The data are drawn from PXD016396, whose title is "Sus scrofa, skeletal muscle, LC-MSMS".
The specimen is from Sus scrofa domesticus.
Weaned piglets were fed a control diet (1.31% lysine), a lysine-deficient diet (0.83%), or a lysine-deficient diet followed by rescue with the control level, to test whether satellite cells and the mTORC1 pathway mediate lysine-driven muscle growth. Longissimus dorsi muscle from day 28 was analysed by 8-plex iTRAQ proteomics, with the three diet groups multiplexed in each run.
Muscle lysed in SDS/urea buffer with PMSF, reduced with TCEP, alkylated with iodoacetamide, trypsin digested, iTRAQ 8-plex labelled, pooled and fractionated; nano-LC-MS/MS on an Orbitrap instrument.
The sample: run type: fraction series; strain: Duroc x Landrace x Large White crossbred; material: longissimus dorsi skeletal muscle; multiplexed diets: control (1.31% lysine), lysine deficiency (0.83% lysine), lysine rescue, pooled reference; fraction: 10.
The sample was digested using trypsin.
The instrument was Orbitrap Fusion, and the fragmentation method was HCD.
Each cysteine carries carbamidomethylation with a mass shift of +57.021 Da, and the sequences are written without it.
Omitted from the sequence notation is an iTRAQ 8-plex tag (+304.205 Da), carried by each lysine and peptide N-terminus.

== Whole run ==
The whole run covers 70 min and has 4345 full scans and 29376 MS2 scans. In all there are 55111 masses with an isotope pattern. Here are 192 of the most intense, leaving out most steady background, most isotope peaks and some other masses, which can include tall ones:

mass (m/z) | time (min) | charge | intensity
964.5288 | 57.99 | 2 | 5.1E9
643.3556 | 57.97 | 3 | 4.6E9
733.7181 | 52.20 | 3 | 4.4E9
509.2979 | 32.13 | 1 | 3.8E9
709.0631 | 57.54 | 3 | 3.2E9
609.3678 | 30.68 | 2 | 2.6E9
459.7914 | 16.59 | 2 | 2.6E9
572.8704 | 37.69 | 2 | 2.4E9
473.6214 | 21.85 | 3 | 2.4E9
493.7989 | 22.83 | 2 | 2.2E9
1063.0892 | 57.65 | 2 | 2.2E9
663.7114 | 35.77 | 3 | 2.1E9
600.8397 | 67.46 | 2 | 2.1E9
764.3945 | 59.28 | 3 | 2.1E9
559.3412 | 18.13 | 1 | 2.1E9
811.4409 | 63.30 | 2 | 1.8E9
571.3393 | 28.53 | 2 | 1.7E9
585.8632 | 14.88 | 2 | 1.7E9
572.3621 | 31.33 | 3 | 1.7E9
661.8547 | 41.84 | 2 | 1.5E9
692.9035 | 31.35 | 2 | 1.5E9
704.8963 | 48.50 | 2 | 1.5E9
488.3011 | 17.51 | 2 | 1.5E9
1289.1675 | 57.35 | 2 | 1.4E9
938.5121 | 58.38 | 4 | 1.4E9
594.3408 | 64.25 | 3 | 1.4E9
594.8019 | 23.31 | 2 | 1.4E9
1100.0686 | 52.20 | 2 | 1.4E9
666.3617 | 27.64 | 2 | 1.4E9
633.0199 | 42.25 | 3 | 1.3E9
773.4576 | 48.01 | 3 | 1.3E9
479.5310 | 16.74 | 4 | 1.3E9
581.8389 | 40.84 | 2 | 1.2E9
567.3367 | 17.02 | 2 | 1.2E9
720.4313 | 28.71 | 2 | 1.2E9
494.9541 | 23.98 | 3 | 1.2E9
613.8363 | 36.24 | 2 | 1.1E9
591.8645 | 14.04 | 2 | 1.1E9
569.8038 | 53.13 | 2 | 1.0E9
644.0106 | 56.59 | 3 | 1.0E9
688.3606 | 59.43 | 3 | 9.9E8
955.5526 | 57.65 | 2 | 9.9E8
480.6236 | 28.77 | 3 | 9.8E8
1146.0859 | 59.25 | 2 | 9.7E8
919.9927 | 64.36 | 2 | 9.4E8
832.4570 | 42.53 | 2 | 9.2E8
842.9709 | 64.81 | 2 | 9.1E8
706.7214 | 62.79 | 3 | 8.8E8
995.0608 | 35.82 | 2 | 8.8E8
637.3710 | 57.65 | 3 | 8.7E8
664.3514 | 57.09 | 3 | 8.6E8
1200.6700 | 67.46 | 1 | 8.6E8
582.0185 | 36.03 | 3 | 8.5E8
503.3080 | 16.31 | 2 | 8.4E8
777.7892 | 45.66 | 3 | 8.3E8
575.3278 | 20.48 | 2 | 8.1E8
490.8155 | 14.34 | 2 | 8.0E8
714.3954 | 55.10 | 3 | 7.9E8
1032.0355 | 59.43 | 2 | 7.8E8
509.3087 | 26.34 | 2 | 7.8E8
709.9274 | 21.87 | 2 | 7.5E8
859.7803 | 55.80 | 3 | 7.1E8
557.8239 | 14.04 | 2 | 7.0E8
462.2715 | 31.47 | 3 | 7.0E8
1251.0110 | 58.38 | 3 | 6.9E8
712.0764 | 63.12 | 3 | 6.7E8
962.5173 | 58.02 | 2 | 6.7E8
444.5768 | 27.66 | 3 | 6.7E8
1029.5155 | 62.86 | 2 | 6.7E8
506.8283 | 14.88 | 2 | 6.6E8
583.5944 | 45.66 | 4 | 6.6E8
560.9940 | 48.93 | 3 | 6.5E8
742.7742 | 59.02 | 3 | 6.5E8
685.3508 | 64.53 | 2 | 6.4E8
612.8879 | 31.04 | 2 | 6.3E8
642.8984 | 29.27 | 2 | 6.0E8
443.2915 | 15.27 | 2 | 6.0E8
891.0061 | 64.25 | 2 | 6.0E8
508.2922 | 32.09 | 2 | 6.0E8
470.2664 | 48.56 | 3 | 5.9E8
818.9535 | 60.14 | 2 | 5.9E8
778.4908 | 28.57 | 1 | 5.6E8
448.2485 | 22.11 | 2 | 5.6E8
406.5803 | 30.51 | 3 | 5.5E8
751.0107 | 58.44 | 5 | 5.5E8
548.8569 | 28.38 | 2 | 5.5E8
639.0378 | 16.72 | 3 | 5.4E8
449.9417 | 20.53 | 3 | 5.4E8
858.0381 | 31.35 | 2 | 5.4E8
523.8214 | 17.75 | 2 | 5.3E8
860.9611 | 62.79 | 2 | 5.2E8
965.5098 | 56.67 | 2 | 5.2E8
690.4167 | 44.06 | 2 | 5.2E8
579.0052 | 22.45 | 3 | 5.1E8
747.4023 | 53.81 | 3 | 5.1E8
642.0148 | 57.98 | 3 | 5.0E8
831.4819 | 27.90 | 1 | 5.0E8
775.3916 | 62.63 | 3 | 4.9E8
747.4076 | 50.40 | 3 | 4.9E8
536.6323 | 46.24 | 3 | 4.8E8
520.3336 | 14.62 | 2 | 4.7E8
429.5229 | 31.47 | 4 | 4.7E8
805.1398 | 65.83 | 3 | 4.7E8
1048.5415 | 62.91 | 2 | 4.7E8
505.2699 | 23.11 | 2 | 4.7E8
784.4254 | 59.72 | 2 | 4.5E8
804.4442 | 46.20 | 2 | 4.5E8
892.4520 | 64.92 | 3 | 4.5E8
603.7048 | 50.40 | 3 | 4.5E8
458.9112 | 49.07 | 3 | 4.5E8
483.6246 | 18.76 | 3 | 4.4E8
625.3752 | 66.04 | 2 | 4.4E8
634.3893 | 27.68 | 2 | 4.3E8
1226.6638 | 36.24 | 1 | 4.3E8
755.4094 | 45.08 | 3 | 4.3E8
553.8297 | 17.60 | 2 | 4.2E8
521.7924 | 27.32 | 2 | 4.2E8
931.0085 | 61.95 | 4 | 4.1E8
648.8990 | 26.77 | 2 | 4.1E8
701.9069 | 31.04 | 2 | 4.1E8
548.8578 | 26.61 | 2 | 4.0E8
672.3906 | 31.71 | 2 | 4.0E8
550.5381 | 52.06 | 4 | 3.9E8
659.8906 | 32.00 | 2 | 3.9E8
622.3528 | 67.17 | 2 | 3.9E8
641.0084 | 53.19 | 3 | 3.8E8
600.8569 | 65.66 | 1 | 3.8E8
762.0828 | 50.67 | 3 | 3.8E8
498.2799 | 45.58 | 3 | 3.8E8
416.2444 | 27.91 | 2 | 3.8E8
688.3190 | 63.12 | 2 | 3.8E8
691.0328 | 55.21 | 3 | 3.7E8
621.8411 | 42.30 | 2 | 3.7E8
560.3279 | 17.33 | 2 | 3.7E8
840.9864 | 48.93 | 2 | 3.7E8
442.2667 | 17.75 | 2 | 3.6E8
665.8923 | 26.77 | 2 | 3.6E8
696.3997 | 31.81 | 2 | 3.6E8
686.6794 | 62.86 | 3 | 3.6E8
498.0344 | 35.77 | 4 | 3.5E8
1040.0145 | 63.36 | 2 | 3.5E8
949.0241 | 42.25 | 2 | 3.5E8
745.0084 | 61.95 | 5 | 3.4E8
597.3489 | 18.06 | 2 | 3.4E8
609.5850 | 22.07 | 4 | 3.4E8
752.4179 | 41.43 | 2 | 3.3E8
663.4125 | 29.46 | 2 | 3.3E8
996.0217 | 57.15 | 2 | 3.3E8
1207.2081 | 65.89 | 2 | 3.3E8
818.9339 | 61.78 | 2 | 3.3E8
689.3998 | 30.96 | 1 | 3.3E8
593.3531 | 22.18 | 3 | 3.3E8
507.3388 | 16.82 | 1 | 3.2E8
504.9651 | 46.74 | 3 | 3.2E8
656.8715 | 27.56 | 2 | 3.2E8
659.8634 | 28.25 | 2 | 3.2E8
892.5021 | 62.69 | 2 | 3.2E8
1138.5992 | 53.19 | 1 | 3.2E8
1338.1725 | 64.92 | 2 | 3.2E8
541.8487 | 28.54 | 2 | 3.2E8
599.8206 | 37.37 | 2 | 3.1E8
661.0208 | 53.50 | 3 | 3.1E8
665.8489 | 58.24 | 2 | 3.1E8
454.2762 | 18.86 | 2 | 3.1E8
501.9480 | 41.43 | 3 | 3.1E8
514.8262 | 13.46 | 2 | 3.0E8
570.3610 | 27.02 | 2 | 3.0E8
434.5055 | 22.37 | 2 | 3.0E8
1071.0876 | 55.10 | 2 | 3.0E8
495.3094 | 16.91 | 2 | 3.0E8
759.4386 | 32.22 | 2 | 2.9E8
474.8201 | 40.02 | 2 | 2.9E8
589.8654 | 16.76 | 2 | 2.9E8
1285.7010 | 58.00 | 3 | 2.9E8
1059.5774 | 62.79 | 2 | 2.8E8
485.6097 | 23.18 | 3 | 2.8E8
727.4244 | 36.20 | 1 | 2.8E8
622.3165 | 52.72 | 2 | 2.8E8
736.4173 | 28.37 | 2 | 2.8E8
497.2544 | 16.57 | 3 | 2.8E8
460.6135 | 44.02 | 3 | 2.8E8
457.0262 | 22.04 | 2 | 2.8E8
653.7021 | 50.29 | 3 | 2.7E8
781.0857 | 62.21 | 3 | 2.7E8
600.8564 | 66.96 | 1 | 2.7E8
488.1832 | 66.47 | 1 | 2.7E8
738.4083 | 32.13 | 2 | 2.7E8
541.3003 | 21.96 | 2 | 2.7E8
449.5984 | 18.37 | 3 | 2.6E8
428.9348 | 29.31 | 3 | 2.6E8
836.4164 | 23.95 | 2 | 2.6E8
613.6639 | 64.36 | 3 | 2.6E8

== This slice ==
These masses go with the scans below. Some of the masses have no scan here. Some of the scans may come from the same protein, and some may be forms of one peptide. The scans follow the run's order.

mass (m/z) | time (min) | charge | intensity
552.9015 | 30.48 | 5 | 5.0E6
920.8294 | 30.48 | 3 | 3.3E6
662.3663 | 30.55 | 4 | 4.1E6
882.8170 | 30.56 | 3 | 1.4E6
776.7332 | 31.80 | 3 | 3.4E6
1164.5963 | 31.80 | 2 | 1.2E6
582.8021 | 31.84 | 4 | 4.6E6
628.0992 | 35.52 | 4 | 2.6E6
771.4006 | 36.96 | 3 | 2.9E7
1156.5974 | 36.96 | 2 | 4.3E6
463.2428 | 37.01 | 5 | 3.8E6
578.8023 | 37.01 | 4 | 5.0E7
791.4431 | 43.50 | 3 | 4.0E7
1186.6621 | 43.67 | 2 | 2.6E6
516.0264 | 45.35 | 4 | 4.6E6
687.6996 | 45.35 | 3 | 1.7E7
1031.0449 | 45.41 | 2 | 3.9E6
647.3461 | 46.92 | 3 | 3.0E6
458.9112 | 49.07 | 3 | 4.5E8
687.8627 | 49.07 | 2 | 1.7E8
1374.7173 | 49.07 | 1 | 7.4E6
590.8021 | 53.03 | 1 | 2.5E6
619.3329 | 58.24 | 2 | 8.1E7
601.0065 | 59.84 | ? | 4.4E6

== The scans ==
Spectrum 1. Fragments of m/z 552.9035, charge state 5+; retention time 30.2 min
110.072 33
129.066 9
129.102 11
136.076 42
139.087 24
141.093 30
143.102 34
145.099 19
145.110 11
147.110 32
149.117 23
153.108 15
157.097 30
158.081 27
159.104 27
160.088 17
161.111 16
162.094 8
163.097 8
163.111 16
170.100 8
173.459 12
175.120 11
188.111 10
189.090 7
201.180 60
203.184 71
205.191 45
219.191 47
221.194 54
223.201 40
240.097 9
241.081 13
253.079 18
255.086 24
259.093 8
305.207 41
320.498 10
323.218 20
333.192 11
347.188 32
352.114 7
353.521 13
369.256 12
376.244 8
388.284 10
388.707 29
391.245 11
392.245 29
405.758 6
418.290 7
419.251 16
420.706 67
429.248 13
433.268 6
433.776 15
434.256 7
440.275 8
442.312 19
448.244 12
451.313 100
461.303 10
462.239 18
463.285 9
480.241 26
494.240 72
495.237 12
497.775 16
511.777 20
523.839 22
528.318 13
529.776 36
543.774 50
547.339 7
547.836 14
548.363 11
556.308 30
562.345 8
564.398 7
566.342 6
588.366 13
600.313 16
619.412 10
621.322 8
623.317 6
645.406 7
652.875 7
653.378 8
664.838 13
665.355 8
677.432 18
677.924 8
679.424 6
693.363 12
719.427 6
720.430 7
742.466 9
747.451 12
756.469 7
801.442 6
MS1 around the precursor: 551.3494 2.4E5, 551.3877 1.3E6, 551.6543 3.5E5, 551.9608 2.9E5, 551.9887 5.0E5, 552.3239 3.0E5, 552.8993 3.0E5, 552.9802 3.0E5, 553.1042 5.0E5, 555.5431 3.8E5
Assignment: NHHM(ox)FVLEQEEYKK
Probability: 0.99
From: Myosin-1 (MYH1, Q9TV61) (or a close relative)
Peak annotations: 110.072 (imm. H), 136.076 (imm. Y), 347.188 (b3^2+), 419.251 (b1), 420.706 (b4^2+), 442.312 (y2^2+), 451.313 (y1), 494.240 (b5^2+), 523.839 (y3^2+), 528.318 (a2), 543.774 (b6^2+), 556.308 (b2), 588.366 (y4^2+), 600.313 (b7^2+), 652.875 (y5^2+), 653.378 (y5^2+ 13C), 664.838 (b8^2+), 693.363 (b3)

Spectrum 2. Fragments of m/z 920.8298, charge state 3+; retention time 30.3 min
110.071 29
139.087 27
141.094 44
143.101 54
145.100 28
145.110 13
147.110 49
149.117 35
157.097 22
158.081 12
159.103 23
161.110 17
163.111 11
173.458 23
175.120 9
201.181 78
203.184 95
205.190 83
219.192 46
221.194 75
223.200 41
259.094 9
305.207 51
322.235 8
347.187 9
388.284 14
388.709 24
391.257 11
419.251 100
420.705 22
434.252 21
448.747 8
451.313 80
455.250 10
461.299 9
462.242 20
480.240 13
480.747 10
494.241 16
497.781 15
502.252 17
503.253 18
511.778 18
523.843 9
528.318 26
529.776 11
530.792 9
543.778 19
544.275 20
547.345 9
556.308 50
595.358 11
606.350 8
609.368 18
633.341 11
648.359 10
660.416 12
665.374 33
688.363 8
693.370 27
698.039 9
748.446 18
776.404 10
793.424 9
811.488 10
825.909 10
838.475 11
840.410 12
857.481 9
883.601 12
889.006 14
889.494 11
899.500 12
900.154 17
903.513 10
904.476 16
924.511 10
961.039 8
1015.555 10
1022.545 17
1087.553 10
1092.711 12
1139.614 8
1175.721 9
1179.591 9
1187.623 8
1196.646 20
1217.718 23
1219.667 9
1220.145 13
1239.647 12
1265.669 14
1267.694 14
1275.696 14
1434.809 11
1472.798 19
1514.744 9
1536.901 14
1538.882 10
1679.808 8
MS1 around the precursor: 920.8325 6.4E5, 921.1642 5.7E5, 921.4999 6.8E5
The same neutral mass as scan 1, at another charge and at about the same time. Shared peaks include scan 1's b2, b3, b3^2+, b4^2+, b5^2+, b6^2+, y1 and y3^2+.
Assignment: NHHM(ox)FVLEQEEYKK
Probability: 0.99
From: Myosin-1 (MYH1, Q9TV61) (or a close relative)
Peak annotations: 110.071 (imm. H), 347.187 (b3^2+), 391.257 (a1), 419.251 (b1), 420.705 (b4^2+), 451.313 (y1), 494.241 (b5^2+), 523.843 (y3^2+), 528.318 (a2), 543.778 (b6^2+), 544.275 (b6^2+ 13C), 556.308 (b2), 665.374 (a3), 693.370 (b3), 776.404 (b4-64), 840.410 (b4), 883.601 (y2), 899.500 (prec-64^3+), 961.039 (y10^2+), 1022.545 (b6-64), 1175.721 (y4)

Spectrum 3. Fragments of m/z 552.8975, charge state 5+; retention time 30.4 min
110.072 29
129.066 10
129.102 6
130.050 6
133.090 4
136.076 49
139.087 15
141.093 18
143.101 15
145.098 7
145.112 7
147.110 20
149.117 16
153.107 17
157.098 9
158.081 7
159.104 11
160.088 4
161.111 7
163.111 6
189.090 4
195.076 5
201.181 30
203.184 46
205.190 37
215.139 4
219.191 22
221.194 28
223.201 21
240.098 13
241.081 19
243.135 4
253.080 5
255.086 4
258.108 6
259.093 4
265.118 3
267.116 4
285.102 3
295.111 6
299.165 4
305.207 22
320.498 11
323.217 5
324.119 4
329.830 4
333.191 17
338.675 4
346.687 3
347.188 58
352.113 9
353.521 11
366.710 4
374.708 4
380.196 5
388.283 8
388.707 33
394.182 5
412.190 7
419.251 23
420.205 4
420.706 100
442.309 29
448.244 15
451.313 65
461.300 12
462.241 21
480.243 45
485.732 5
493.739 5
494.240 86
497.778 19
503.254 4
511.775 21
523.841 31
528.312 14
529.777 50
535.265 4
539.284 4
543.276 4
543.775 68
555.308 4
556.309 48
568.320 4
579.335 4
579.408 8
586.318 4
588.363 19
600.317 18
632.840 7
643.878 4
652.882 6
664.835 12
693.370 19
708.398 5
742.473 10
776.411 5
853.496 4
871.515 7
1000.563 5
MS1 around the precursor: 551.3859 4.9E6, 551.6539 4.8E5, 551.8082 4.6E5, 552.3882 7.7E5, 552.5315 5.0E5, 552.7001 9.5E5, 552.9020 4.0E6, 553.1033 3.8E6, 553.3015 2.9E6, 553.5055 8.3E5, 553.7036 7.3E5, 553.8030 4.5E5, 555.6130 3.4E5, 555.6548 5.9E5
Same neutral mass as scan 2, in a different charge state and at about the same time. Recurring here: scan 2's b2, b3, b3^2+, b4^2+, b5^2+, b6^2+, y1 and y3^2+.
Assignment: NHHM(ox)FVLEQEEYKK
Probability: 0.99
From: Myosin-1 (MYH1, Q9TV61) (or a close relative)
Peak annotations: 110.072 (imm. H), 136.076 (imm. Y), 215.139 (int. LE-28), 240.098 (int. EQ-18), 241.081 (int. EE-18), 243.135 (int. LE), 258.108 (int. EQ), 259.093 (int. EE), 267.116 (int. M(ox)F-28), 285.102 (int. HM(ox)), 295.111 (int. M(ox)F), 329.830 (b5^3+), 338.675 (b3-17^2+), 347.188 (b3^2+), 412.190 (b4-17^2+), 419.251 (b1), 420.706 (b4^2+), 442.309 (y2^2+), 451.313 (y1), 485.732 (b5-17^2+), 494.240 (b5^2+), 523.841 (y3^2+), 528.312 (a2), 535.265 (b6-17^2+), 539.284 (b2-17), 543.775 (b6^2+), 556.309 (b2), 588.363 (y4^2+), 600.317 (b7^2+), 643.878 (y5-18^2+), 652.882 (y5^2+), 664.835 (b8^2+), 693.370 (b3), 708.398 (y6-17^2+)

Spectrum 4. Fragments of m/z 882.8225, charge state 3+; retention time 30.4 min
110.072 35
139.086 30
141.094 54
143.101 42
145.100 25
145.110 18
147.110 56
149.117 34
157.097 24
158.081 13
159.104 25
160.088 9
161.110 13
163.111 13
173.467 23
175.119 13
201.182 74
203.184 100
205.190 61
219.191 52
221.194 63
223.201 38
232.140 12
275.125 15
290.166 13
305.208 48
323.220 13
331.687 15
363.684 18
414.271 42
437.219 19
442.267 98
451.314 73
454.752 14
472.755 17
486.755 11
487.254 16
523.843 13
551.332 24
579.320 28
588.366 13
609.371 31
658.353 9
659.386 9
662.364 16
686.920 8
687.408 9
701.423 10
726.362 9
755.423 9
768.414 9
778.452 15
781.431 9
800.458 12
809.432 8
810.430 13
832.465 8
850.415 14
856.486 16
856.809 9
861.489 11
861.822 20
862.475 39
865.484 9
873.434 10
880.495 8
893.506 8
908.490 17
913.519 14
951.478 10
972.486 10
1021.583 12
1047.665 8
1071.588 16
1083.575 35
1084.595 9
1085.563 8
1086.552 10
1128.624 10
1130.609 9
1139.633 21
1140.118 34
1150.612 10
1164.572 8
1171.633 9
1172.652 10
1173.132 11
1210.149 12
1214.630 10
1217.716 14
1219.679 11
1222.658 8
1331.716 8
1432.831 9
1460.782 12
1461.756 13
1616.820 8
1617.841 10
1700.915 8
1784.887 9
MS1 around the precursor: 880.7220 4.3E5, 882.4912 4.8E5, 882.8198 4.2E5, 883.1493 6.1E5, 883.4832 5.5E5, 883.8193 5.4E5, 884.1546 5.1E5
Against scan 3, this peptide measures about 114.01 Da lighter. Shared peaks include scan 3's y1, y3^2+ and y4^2+.
Assignment: HHM(ox)FVLEQEEYKK
Probability: 0.99
From: Myosin-1 (MYH1, Q9TV61) (or a close relative)
Peak annotations: 110.072 (imm. H), 290.166 (b2^2+), 363.684 (b3^2+), 414.271 (a1), 437.219 (b4^2+), 442.267 (b1), 451.314 (y1), 486.755 (b5^2+), 523.843 (y3^2+), 551.332 (a2), 579.320 (b2), 588.366 (y4^2+), 662.364 (b3-64), 726.362 (b3), 781.431 (y7^2+), 809.432 (b4-64), 861.489 (prec-64^3+), 861.822 (prec-64^3+ 13C), 873.434 (b4), 972.486 (b5), 1021.583 (b6-64), 1085.563 (b6), 1214.630 (b7), 1432.831 (y6)

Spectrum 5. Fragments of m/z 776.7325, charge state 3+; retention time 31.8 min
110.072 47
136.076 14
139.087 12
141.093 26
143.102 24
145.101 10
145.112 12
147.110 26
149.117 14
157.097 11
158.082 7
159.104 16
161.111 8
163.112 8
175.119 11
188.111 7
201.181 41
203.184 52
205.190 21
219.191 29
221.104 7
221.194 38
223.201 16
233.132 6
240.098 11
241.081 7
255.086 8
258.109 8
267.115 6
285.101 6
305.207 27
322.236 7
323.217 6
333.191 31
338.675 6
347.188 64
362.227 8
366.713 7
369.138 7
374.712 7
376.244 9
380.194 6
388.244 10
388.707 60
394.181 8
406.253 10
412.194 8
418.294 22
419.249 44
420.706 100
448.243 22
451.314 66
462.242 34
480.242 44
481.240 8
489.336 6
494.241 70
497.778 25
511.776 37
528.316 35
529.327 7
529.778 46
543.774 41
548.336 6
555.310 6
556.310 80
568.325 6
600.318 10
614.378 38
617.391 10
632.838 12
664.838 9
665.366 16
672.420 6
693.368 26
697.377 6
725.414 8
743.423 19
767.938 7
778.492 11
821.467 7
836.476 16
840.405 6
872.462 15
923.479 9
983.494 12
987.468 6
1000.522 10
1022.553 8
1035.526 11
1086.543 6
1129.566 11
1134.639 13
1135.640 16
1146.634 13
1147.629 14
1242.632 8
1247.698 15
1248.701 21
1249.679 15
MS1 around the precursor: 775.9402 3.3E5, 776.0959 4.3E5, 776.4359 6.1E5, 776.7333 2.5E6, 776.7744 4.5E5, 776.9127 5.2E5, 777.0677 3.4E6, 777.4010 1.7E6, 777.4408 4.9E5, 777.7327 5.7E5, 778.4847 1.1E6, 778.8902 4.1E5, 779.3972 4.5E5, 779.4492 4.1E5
Compared with scan 3, the neutral mass is about 432.28 Da lighter. Recurring here: scan 3's b3, b3^2+, b4^2+, b5^2+, b6^2+, b7^2+, b8^2+ and y1.
Assignment: NHHM(ox)FVLEQEEYK
Probability: 0.99
From: Myosin-1 (MYH1, Q9TV61) (or a close relative)
Peak annotations: 110.072 (imm. H), 136.076 (imm. Y), 240.098 (int. EQ-18), 258.109 (int. EQ), 285.101 (int. HM(ox)), 338.675 (b3-17^2+), 347.188 (b3^2+), 394.181 (int. M(ox)FV), 412.194 (b4-17^2+), 419.249 (b1), 420.706 (b4^2+), 451.314 (y1), 494.241 (b5^2+), 528.316 (a2), 543.774 (b6^2+), 556.310 (b2), 600.318 (b7^2+), 614.378 (y2), 664.838 (b8^2+), 665.366 (a3), 693.368 (b3), 725.414 (y3-18), 743.423 (y3), 840.405 (b4), 872.462 (y4), 923.479 (b5-64), 983.494 (y5-17), 987.468 (b5), 1000.522 (y5), 1086.543 (b6), 1129.566 (y6), 1242.632 (y7)

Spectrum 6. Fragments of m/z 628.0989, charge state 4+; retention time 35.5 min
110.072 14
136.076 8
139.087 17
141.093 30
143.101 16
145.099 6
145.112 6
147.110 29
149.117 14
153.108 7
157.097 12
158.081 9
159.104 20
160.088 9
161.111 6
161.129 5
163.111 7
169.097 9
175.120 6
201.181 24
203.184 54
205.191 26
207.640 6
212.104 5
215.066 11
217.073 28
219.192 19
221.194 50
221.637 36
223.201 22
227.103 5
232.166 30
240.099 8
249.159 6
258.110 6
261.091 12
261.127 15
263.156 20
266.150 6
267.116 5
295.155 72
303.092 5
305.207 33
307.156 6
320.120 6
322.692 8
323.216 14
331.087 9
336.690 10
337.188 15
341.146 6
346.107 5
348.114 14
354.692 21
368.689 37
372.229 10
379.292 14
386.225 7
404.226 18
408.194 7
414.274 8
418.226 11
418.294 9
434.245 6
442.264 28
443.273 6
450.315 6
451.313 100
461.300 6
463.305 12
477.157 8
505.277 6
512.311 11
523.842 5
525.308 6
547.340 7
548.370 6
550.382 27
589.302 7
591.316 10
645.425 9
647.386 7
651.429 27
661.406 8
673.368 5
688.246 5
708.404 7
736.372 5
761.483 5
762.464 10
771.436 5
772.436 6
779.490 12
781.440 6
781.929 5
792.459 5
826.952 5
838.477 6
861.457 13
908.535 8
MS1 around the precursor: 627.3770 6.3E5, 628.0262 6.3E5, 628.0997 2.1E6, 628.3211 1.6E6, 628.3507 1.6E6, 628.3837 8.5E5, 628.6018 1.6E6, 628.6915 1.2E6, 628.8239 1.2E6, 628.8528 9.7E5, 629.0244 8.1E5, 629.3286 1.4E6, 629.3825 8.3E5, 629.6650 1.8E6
Compared with scan 4, the neutral mass is about 137.08 Da lighter. The peaks in common include that scan's b1, y1, y3^2+ and y7^2+. Moved by the same mass, divided by the ion's charge: scan 4's b4 to 736.372 (b3 here), b4^2+ to 368.689 (b3^2+ here), b5^2+ to 418.226 (b4^2+ here).
Assignment: HM(ox)FVLEQEEYKK
Probability: 0.98
From: Myosin-1 (MYH1, Q9TV61) (or a close relative)
Peak annotations: 110.072 (imm. H), 136.076 (imm. Y), 221.637 (b1^2+), 295.155 (b2^2+), 368.689 (b3^2+), 414.274 (a1), 418.226 (b4^2+), 442.264 (b1), 451.313 (y1), 523.842 (y3^2+), 525.308 (b2-64), 589.302 (b2), 708.404 (y6-17^2+), 736.372 (b3), 771.436 (b4-64), 772.436 (y7-18^2+), 781.440 (y7^2+)

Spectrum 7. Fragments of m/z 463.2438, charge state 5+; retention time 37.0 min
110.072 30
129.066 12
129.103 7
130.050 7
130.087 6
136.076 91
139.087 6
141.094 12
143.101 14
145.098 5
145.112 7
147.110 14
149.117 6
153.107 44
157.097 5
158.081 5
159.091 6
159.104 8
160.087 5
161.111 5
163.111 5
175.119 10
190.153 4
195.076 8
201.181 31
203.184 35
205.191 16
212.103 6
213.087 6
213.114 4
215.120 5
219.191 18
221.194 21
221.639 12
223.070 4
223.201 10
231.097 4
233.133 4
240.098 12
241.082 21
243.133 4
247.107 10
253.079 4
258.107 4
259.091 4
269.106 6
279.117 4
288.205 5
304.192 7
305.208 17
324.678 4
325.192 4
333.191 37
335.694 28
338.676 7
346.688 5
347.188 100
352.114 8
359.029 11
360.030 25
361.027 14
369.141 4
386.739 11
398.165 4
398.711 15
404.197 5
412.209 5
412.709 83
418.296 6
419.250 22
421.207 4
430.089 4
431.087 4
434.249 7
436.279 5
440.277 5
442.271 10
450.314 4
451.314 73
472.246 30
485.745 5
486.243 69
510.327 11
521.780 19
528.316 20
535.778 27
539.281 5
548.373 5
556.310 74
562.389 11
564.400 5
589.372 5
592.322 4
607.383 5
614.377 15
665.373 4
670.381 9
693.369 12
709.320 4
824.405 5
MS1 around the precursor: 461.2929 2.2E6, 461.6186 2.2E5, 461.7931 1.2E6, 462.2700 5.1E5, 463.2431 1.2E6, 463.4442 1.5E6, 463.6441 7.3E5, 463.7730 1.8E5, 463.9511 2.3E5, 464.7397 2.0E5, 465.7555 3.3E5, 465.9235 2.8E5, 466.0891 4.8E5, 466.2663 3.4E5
Compared with scan 5, the neutral mass is about 15.99 Da lighter. Shared peaks include scan 5's b1, b2, b3, b3^2+, y1 and y2. Moved by the same mass, divided by the ion's charge: that scan's b4 to 824.405, b4^2+ to 412.709, b5^2+ to 486.243, b6^2+ to 535.778, b7^2+ to 592.322.
Assignment: NHHMFVLEQEEYK
Probability: 0.99
From: Myosin-1 (MYH1, Q9TV61) (or a close relative)
Peak annotations: 110.072 (imm. H), 136.076 (imm. Y), 231.097 (int. EE-28), 240.098 (int. EQ-18), 241.082 (int. EE-18), 243.133 (int. LE), 258.107 (int. EQ), 259.091 (int. EE), 269.106 (int. HM), 279.117 (int. MF), 305.208 (cleaved tag), 338.676 (b3-17^2+), 347.188 (b3^2+), 404.197 (b4-17^2+), 412.709 (b4^2+), 419.250 (b1), 451.314 (y1), 486.243 (b5^2+), 528.316 (a2), 535.778 (b6^2+), 539.281 (b2-17), 556.310 (b2), 592.322 (b7^2+), 614.377 (y2), 665.373 (a3), 693.369 (b3), 824.405 (b4)

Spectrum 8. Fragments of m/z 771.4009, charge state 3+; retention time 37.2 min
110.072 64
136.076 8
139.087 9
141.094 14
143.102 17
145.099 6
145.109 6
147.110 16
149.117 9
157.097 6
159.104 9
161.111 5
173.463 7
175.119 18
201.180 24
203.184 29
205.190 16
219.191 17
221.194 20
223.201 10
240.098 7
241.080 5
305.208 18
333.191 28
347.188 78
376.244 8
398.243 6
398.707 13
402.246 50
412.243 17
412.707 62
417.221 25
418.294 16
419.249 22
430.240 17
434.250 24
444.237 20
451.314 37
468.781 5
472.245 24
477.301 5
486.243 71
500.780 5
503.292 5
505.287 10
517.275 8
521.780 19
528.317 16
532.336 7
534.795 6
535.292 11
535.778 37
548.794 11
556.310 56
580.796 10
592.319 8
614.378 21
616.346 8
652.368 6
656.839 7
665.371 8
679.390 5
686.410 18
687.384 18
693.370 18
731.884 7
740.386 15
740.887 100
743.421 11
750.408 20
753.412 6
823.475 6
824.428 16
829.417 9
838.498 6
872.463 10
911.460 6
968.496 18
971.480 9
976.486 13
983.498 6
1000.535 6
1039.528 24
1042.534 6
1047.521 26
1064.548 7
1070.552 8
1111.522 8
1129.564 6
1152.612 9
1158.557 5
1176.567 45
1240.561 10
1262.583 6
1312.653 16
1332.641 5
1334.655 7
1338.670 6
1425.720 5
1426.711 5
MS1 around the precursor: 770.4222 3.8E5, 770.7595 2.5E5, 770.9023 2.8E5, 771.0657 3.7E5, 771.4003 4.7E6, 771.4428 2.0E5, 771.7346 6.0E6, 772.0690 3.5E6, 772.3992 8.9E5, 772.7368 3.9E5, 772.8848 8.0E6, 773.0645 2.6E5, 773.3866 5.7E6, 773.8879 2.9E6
Same neutral mass as scan 7, at another charge and at about the same time. Recurring here: that scan's b3, b3^2+, b4^2+, b5^2+, b6^2+, b7^2+, y1 and y2.
Assignment: NHHMFVLEQEEYK
Probability: 0.99
From: Myosin-1 (MYH1, Q9TV61) (or a close relative)
Peak annotations: 110.072 (imm. H), 136.076 (imm. Y), 347.188 (b3^2+), 412.707 (b4^2+), 419.249 (b1), 451.314 (y1), 486.243 (b5^2+), 528.317 (a2), 535.778 (b6^2+), 556.310 (b2), 592.319 (b7^2+), 614.378 (y2), 656.839 (b8^2+), 665.371 (a3), 693.370 (b3), 743.421 (y3), 872.463 (y4), 971.480 (b5), 983.498 (y5-17), 1000.535 (y5), 1070.552 (b6), 1129.564 (y6), 1312.653 (b8)

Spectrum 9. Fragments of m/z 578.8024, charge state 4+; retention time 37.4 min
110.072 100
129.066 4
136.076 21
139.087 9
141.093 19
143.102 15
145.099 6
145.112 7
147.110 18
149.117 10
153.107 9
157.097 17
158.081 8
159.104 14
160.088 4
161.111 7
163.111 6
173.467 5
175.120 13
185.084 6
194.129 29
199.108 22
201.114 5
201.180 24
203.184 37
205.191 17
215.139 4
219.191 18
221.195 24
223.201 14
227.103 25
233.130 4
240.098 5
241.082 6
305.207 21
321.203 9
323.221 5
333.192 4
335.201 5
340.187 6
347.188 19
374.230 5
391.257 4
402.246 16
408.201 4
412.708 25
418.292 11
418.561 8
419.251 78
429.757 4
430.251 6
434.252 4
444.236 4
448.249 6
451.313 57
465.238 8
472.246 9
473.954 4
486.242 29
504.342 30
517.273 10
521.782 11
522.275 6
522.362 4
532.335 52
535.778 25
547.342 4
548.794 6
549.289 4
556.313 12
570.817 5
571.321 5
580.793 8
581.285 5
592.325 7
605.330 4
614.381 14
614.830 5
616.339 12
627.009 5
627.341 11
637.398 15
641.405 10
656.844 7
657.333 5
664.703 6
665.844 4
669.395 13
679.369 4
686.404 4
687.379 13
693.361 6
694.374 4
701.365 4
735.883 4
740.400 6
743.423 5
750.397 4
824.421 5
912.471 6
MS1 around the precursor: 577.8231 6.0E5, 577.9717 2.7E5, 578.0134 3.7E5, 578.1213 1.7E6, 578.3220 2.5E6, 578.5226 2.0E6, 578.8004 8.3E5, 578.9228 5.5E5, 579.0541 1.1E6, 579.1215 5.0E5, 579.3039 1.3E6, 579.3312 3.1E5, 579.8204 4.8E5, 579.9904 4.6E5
Same neutral mass as scan 8, in a different charge state and at about the same time. Shared peaks include scan 8's b4^2+, b5^2+, b6^2+, b7^2+, b8^2+, y1, y2 and y3.
Assignment: NHHMFVLEQEEYK
Probability: 0.99
From: Myosin-1 (MYH1, Q9TV61) (or a close relative)
Peak annotations: 110.072 (imm. H), 136.076 (imm. Y), 347.188 (b3^2+), 391.257 (a1), 412.708 (b4^2+), 419.251 (b1), 451.313 (y1), 486.242 (b5^2+), 535.778 (b6^2+), 556.313 (b2), 592.325 (b7^2+), 614.381 (y2), 656.844 (b8^2+), 693.361 (b3), 735.883 (y9-18^2+), 743.423 (y3), 824.421 (b4)

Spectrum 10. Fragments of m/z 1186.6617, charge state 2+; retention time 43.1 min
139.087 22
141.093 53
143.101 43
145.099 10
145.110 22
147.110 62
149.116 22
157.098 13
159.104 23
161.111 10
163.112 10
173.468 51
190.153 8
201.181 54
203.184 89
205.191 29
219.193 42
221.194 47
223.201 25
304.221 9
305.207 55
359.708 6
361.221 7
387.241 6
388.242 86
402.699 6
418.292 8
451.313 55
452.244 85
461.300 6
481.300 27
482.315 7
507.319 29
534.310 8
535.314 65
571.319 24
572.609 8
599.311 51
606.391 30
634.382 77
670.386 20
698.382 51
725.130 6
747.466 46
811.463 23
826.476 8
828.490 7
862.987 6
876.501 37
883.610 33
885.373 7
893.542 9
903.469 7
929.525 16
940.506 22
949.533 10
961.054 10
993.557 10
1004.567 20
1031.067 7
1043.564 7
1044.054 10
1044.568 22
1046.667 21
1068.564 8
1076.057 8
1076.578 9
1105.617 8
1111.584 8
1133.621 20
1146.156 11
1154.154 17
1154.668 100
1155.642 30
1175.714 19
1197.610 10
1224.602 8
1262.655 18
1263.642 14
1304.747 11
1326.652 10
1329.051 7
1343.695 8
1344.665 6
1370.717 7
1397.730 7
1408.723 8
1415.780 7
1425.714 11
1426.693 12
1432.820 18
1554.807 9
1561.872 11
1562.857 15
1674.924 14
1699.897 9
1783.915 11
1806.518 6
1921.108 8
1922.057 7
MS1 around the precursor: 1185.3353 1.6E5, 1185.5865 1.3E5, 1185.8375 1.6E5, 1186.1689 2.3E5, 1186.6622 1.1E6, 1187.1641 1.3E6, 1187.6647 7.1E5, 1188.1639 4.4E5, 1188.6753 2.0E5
Compared with scan 6, the neutral mass is about 137.06 Da lighter. Recurring here: scan 6's y1. Moved by the same mass: scan 6's b2 to 452.244 (b1 here), b3 to 599.311 (b2 here).
Assignment: M(ox)FVLEQEEYKK
Probability: 0.99
From: Myosin-1 (MYH1, Q9TV61) (or a close relative)
Peak annotations: 451.313 (y1), 452.244 (b1), 535.314 (b2-64), 571.319 (a2), 599.311 (b2), 634.382 (b3-64), 670.386 (a3), 698.382 (b3), 747.466 (b4-64), 811.463 (b4), 883.610 (y2), 940.506 (b5), 961.054 (y10^2+), 1004.567 (b6-64), 1046.667 (y3), 1068.564 (b6), 1154.668 (prec-64^2+), 1175.714 (y4), 1197.610 (b7), 1262.655 (b8-64), 1304.747 (y5), 1326.652 (b8), 1415.780 (y6-17), 1425.714 (b9-64), 1432.820 (y6), 1561.872 (y7), 1674.924 (y8), 1921.108 (y10)

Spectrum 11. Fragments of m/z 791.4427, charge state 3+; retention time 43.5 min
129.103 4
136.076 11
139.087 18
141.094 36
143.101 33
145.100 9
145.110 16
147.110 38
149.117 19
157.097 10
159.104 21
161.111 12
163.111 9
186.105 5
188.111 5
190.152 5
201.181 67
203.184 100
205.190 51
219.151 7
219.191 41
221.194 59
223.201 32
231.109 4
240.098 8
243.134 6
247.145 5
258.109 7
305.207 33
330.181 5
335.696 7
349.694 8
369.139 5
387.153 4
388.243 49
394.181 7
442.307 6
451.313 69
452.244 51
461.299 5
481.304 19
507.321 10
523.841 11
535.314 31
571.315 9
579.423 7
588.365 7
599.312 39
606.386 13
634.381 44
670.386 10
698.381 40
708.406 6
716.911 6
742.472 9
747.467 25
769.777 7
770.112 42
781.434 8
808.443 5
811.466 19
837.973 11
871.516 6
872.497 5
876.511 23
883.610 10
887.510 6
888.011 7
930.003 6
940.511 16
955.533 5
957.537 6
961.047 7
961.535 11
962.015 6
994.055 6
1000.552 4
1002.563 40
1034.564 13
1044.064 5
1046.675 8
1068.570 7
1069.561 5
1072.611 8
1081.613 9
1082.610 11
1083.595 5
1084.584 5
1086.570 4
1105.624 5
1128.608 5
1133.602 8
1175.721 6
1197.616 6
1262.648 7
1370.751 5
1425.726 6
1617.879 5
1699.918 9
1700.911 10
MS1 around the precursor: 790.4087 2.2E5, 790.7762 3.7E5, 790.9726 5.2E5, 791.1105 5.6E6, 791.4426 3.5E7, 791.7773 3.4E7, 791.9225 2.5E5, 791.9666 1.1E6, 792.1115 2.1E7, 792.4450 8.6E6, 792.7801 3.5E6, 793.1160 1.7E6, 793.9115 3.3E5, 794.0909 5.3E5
Same neutral mass as scan 10, in a different charge state and at about the same time. Recurring here: that scan's b5, b6, b7, y1, y2, y3, y4 and y10^2+.
Assignment: M(ox)FVLEQEEYKK
Probability: 0.99
From: Myosin-1 (MYH1, Q9TV61) (or a close relative)
Peak annotations: 136.076 (imm. Y), 442.307 (y2^2+), 451.313 (y1), 452.244 (b1), 523.841 (y3^2+), 535.314 (b2-64), 571.315 (a2), 588.365 (y4^2+), 599.312 (b2), 634.381 (b3-64), 670.386 (a3), 698.381 (b3), 708.406 (y6-17^2+), 716.911 (y6^2+), 747.467 (b4-64), 770.112 (prec-64^3+), 781.434 (y7^2+), 811.466 (b4), 837.973 (y8^2+), 876.511 (b5-64), 883.610 (y2), 887.510 (y9^2+), 888.011 (y9^2+ 13C), 940.511 (b5), 961.047 (y10^2+), 1046.675 (y3), 1068.570 (b6), 1133.602 (b7-64), 1175.721 (y4), 1197.616 (b7), 1262.648 (b8-64)

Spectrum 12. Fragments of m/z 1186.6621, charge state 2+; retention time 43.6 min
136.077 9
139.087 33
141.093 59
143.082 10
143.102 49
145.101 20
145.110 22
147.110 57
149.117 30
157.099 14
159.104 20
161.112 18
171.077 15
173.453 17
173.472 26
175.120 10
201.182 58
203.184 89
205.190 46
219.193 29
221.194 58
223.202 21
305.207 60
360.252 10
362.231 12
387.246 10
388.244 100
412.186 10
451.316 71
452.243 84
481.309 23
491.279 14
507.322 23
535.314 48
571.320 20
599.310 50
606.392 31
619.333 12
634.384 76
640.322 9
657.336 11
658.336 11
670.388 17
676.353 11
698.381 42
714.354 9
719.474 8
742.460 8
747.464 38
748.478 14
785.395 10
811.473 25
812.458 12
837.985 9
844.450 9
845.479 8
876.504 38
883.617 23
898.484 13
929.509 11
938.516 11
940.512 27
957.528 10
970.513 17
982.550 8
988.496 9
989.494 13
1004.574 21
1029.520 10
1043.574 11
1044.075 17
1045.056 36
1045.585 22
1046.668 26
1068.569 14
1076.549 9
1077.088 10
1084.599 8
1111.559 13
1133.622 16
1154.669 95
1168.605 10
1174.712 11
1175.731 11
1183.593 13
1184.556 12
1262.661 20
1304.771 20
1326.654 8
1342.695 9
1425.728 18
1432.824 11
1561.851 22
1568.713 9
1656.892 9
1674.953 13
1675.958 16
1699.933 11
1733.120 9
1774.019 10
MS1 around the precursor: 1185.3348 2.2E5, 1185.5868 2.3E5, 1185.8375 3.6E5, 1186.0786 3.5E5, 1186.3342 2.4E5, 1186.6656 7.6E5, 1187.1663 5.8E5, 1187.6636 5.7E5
Same precursor as scan 10 and at about the same time. Shared peaks include scan 10's y1, y2, y3, y4, y5, y6, y7 and y8.
Assignment: M(ox)FVLEQEEYKK
Probability: 0.99
From: Myosin-1 (MYH1, Q9TV61) (or a close relative)
Peak annotations: 136.077 (imm. Y), 451.316 (y1), 452.243 (b1), 535.314 (b2-64), 571.320 (a2), 599.310 (b2), 634.384 (b3-64), 670.388 (a3), 698.381 (b3), 811.473 (b4), 837.985 (y8^2+), 883.617 (y2), 940.512 (b5), 1004.574 (b6-64), 1046.668 (y3), 1068.569 (b6), 1154.669 (prec-64^2+), 1175.731 (y4), 1262.661 (b8-64), 1304.771 (y5), 1326.654 (b8), 1425.728 (b9-64), 1432.824 (y6), 1561.851 (y7), 1674.953 (y8), 1675.958 (y8 13C), 1774.019 (y9)

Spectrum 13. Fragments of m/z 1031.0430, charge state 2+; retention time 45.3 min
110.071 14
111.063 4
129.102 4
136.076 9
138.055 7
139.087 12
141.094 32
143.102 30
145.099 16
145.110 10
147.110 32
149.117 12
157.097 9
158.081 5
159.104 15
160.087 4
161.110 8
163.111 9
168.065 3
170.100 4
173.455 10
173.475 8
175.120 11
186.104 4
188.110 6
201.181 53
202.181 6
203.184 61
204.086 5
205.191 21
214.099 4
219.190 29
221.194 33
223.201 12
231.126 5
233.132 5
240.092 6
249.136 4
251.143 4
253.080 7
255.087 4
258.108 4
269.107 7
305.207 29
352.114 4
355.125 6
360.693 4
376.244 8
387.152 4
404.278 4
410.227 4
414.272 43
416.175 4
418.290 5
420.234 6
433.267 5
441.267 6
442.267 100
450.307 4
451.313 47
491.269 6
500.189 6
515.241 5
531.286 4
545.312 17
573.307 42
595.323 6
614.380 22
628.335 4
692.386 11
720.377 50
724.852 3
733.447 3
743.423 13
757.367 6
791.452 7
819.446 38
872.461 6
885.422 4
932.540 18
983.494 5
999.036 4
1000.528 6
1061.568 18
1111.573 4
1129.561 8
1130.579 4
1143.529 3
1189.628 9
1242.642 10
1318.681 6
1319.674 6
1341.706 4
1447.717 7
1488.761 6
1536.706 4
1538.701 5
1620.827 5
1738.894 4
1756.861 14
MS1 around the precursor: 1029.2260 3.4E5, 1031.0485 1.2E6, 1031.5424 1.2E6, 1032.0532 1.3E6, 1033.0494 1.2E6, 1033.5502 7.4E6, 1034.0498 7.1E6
Against scan 9, the neutral mass is about 251.11 Da lighter. The peaks in common include scan 9's y1, y2 and y3. Shifted by that mass, divided by the ion's charge: that scan's b4 to 573.307 (b2 here), b8^2+ to 531.286 (b6^2+ here).
Assignment: HMFVLEQEEYK
Probability: 0.99
From: Myosin-1 (MYH1, Q9TV61) (or a close relative)
Peak annotations: 110.071 (imm. H), 136.076 (imm. Y), 258.108 (int. EQ), 387.152 (int. EQE), 414.272 (a1), 442.267 (b1), 451.313 (y1), 491.269 (int. MFVL), 531.286 (b6^2+), 545.312 (a2), 573.307 (b2), 595.323 (b7^2+), 614.380 (y2), 692.386 (a3), 720.377 (b3), 743.423 (y3), 791.452 (a4), 819.446 (b4), 872.461 (y4), 932.540 (b5), 983.494 (y5-17), 1000.528 (y5), 1061.568 (b6), 1111.573 (y6-18), 1129.561 (y6), 1189.628 (b7), 1242.642 (y7), 1318.681 (b8), 1319.674 (b8 13C), 1341.706 (y8), 1447.717 (b9), 1488.761 (y9)

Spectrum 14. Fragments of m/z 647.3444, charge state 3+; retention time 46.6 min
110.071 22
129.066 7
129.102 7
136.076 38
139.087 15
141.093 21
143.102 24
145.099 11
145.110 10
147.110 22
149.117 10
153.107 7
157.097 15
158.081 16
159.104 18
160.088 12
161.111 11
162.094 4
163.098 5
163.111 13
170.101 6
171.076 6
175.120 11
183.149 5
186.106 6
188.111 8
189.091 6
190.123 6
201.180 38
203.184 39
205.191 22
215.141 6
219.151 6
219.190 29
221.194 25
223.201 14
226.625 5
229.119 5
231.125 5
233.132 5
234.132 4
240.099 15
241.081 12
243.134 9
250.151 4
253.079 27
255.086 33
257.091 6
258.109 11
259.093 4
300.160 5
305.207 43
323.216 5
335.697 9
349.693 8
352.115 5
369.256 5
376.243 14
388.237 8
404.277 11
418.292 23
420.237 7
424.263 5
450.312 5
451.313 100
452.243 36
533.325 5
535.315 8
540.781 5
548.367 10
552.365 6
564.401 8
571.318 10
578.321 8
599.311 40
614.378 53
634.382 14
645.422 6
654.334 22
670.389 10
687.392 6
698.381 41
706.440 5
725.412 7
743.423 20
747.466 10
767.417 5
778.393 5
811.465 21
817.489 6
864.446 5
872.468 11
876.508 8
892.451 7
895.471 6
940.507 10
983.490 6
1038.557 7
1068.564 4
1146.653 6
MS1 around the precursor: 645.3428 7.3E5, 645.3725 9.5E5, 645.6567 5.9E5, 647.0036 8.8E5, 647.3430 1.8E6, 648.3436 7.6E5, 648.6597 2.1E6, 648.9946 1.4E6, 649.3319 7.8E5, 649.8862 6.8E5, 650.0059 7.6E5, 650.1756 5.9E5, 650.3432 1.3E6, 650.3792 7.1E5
Against scan 5, the neutral mass is about 388.16 Da lighter. Recurring here: scan 5's y1, y2, y3 and y4. Shifted by that mass: that scan's b4 to 452.243 (b1 here), b5 to 599.311 (b2 here), b6 to 698.381 (b3 here).
Assignment: M(ox)FVLEQEEYK
Probability: 0.99
From: Myosin-1 (MYH1, Q9TV61) (or a close relative)
Peak annotations: 136.076 (imm. Y), 451.313 (y1), 452.243 (b1), 535.315 (b2-64), 571.318 (a2), 599.311 (b2), 614.378 (y2), 634.382 (b3-64), 670.389 (a3), 698.381 (b3), 725.412 (y3-18), 743.423 (y3), 747.466 (b4-64), 811.465 (b4), 872.468 (y4), 876.508 (b5-64), 940.507 (b5), 983.490 (y5-17), 1068.564 (b6)

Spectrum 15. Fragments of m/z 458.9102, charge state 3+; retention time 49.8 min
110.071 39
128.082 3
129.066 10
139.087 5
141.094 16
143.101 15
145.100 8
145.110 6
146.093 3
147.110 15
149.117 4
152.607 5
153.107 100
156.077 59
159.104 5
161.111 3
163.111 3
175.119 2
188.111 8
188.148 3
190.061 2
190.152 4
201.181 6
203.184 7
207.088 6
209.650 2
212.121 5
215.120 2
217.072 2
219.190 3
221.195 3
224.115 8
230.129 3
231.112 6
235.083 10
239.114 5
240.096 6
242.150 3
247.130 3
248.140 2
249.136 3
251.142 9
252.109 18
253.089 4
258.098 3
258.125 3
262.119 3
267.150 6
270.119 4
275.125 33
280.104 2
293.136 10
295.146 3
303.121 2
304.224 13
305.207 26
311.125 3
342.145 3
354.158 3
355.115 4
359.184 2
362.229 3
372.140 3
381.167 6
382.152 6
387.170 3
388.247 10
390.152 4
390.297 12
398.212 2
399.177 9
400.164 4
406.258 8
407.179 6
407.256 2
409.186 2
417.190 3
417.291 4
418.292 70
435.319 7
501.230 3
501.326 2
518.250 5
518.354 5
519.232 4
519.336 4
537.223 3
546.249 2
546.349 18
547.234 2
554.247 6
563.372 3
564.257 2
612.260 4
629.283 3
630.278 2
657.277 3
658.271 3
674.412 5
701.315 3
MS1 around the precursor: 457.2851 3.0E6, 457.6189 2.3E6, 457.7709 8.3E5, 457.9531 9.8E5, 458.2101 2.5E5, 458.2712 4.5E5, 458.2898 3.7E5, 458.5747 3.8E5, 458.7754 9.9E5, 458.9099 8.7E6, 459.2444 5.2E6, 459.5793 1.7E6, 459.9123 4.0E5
Assignment: LQQFFNHH
Probability: 0.99
From: Myosin-1 (MYH1, Q9TV61) (or a close relative)
Peak annotations: 110.071 (imm. H), 156.077 (y1), 275.125 (y2-18), 293.136 (y2), 390.152 (y3-17), 390.297 (a1), 399.177 (int. FNH), 407.179 (y3), 409.186 (int. FFN), 418.292 (b1), 518.354 (a2), 537.223 (y4-17), 546.249 (int. FFNH), 546.349 (b2), 554.247 (y4), 674.412 (b3), 701.315 (y5)

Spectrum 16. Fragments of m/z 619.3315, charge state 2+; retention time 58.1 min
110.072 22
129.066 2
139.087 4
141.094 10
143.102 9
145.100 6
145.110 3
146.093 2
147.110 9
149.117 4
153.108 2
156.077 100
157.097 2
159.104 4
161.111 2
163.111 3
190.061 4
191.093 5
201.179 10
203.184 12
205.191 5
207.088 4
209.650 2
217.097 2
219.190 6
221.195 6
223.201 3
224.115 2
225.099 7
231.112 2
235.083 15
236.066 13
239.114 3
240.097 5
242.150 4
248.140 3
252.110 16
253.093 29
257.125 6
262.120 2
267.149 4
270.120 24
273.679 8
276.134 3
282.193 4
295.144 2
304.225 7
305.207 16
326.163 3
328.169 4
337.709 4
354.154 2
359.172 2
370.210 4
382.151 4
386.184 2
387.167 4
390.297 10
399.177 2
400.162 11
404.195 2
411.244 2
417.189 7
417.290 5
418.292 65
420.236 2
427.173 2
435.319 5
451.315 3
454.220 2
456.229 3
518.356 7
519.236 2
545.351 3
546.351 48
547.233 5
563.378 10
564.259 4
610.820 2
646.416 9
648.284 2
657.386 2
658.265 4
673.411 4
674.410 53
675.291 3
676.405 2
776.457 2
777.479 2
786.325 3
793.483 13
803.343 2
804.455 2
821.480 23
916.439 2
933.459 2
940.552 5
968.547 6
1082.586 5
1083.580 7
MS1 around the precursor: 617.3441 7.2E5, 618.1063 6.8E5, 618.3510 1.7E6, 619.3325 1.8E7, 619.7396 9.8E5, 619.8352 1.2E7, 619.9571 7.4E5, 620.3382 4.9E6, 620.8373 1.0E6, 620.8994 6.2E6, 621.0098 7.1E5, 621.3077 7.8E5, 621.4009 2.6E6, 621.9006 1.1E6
Relative to scan 15, this peptide measures about 137.06 Da lighter. The peaks in common include that scan's b1, b2, b3 and y1. Shifted by that mass: scan 15's y3 to 270.120 (y2 here), y4 to 417.189 (y3 here), y5 to 564.259 (y4 here).
Assignment: LQQFFNH
Probability: 0.99
From: Myosin-1 (MYH1, Q9TV61) (or a close relative)
Peak annotations: 110.072 (imm. H), 156.077 (y1), 248.140 (int. QF-28), 252.110 (y2-18), 253.093 (y2-17), 257.125 (int. QQ), 262.120 (int. FN), 267.149 (int. FF-28), 270.120 (y2), 276.134 (int. QF), 295.144 (int. FF), 390.297 (a1), 399.177 (y3-18), 400.162 (y3-17), 404.195 (int. QQF), 417.189 (y3), 418.292 (b1), 518.356 (a2), 546.351 (b2), 547.233 (y4-17), 564.259 (y4), 610.820 (prec-17^2+), 646.416 (a3), 657.386 (b3-17), 674.410 (b3), 675.291 (y5-17), 793.483 (a4), 803.343 (y6-17), 804.455 (b4-17), 821.480 (b4), 940.552 (a5), 968.547 (b5), 1082.586 (b6)

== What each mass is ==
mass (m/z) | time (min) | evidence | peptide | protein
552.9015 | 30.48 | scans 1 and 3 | NHHM(ox)FVLEQEEYKK | MYH1 (or a close relative)
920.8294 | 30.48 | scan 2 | NHHM(ox)FVLEQEEYKK | MYH1 (or a close relative)
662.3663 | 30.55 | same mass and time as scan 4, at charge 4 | HHM(ox)FVLEQEEYKK | MYH1 (or a close relative)
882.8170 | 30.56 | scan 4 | HHM(ox)FVLEQEEYKK | MYH1 (or a close relative)
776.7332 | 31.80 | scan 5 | NHHM(ox)FVLEQEEYK | MYH1 (or a close relative)
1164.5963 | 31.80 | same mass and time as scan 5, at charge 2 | NHHM(ox)FVLEQEEYK | MYH1 (or a close relative)
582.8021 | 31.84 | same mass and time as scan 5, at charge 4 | NHHM(ox)FVLEQEEYK | MYH1 (or a close relative)
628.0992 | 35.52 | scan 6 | HM(ox)FVLEQEEYKK | MYH1 (or a close relative)
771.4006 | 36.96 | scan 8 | NHHMFVLEQEEYK | MYH1 (or a close relative)
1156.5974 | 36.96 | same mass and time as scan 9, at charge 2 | NHHMFVLEQEEYK | MYH1 (or a close relative)
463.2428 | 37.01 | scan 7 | NHHMFVLEQEEYK | MYH1 (or a close relative)
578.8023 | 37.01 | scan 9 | NHHMFVLEQEEYK | MYH1 (or a close relative)
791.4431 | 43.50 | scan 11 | M(ox)FVLEQEEYKK | MYH1 (or a close relative)
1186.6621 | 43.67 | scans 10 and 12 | M(ox)FVLEQEEYKK | MYH1 (or a close relative)
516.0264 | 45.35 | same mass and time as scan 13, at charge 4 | HMFVLEQEEYK | MYH1 (or a close relative)
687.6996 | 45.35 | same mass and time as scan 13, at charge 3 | HMFVLEQEEYK | MYH1 (or a close relative)
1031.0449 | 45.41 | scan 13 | HMFVLEQEEYK | MYH1 (or a close relative)
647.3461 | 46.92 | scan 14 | M(ox)FVLEQEEYK | MYH1 (or a close relative)
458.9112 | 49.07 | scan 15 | LQQFFNHH | MYH1 (or a close relative)
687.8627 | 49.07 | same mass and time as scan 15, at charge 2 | LQQFFNHH | MYH1 (or a close relative)
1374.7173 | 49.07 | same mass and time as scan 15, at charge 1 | LQQFFNHH | MYH1 (or a close relative)
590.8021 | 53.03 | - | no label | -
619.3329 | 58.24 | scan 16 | LQQFFNH | MYH1 (or a close relative)
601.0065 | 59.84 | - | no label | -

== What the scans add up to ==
- Scans 1, 2, 3, 4, 5, 6, 7, 8, 9, 10, 11, 12, 13, 14, 15 and 16: 9 peptides of Myosin-1 (MYH1, Q9TV61). These scans cover residues 488-506 of its 1939 residues. Each could also come from a close relative.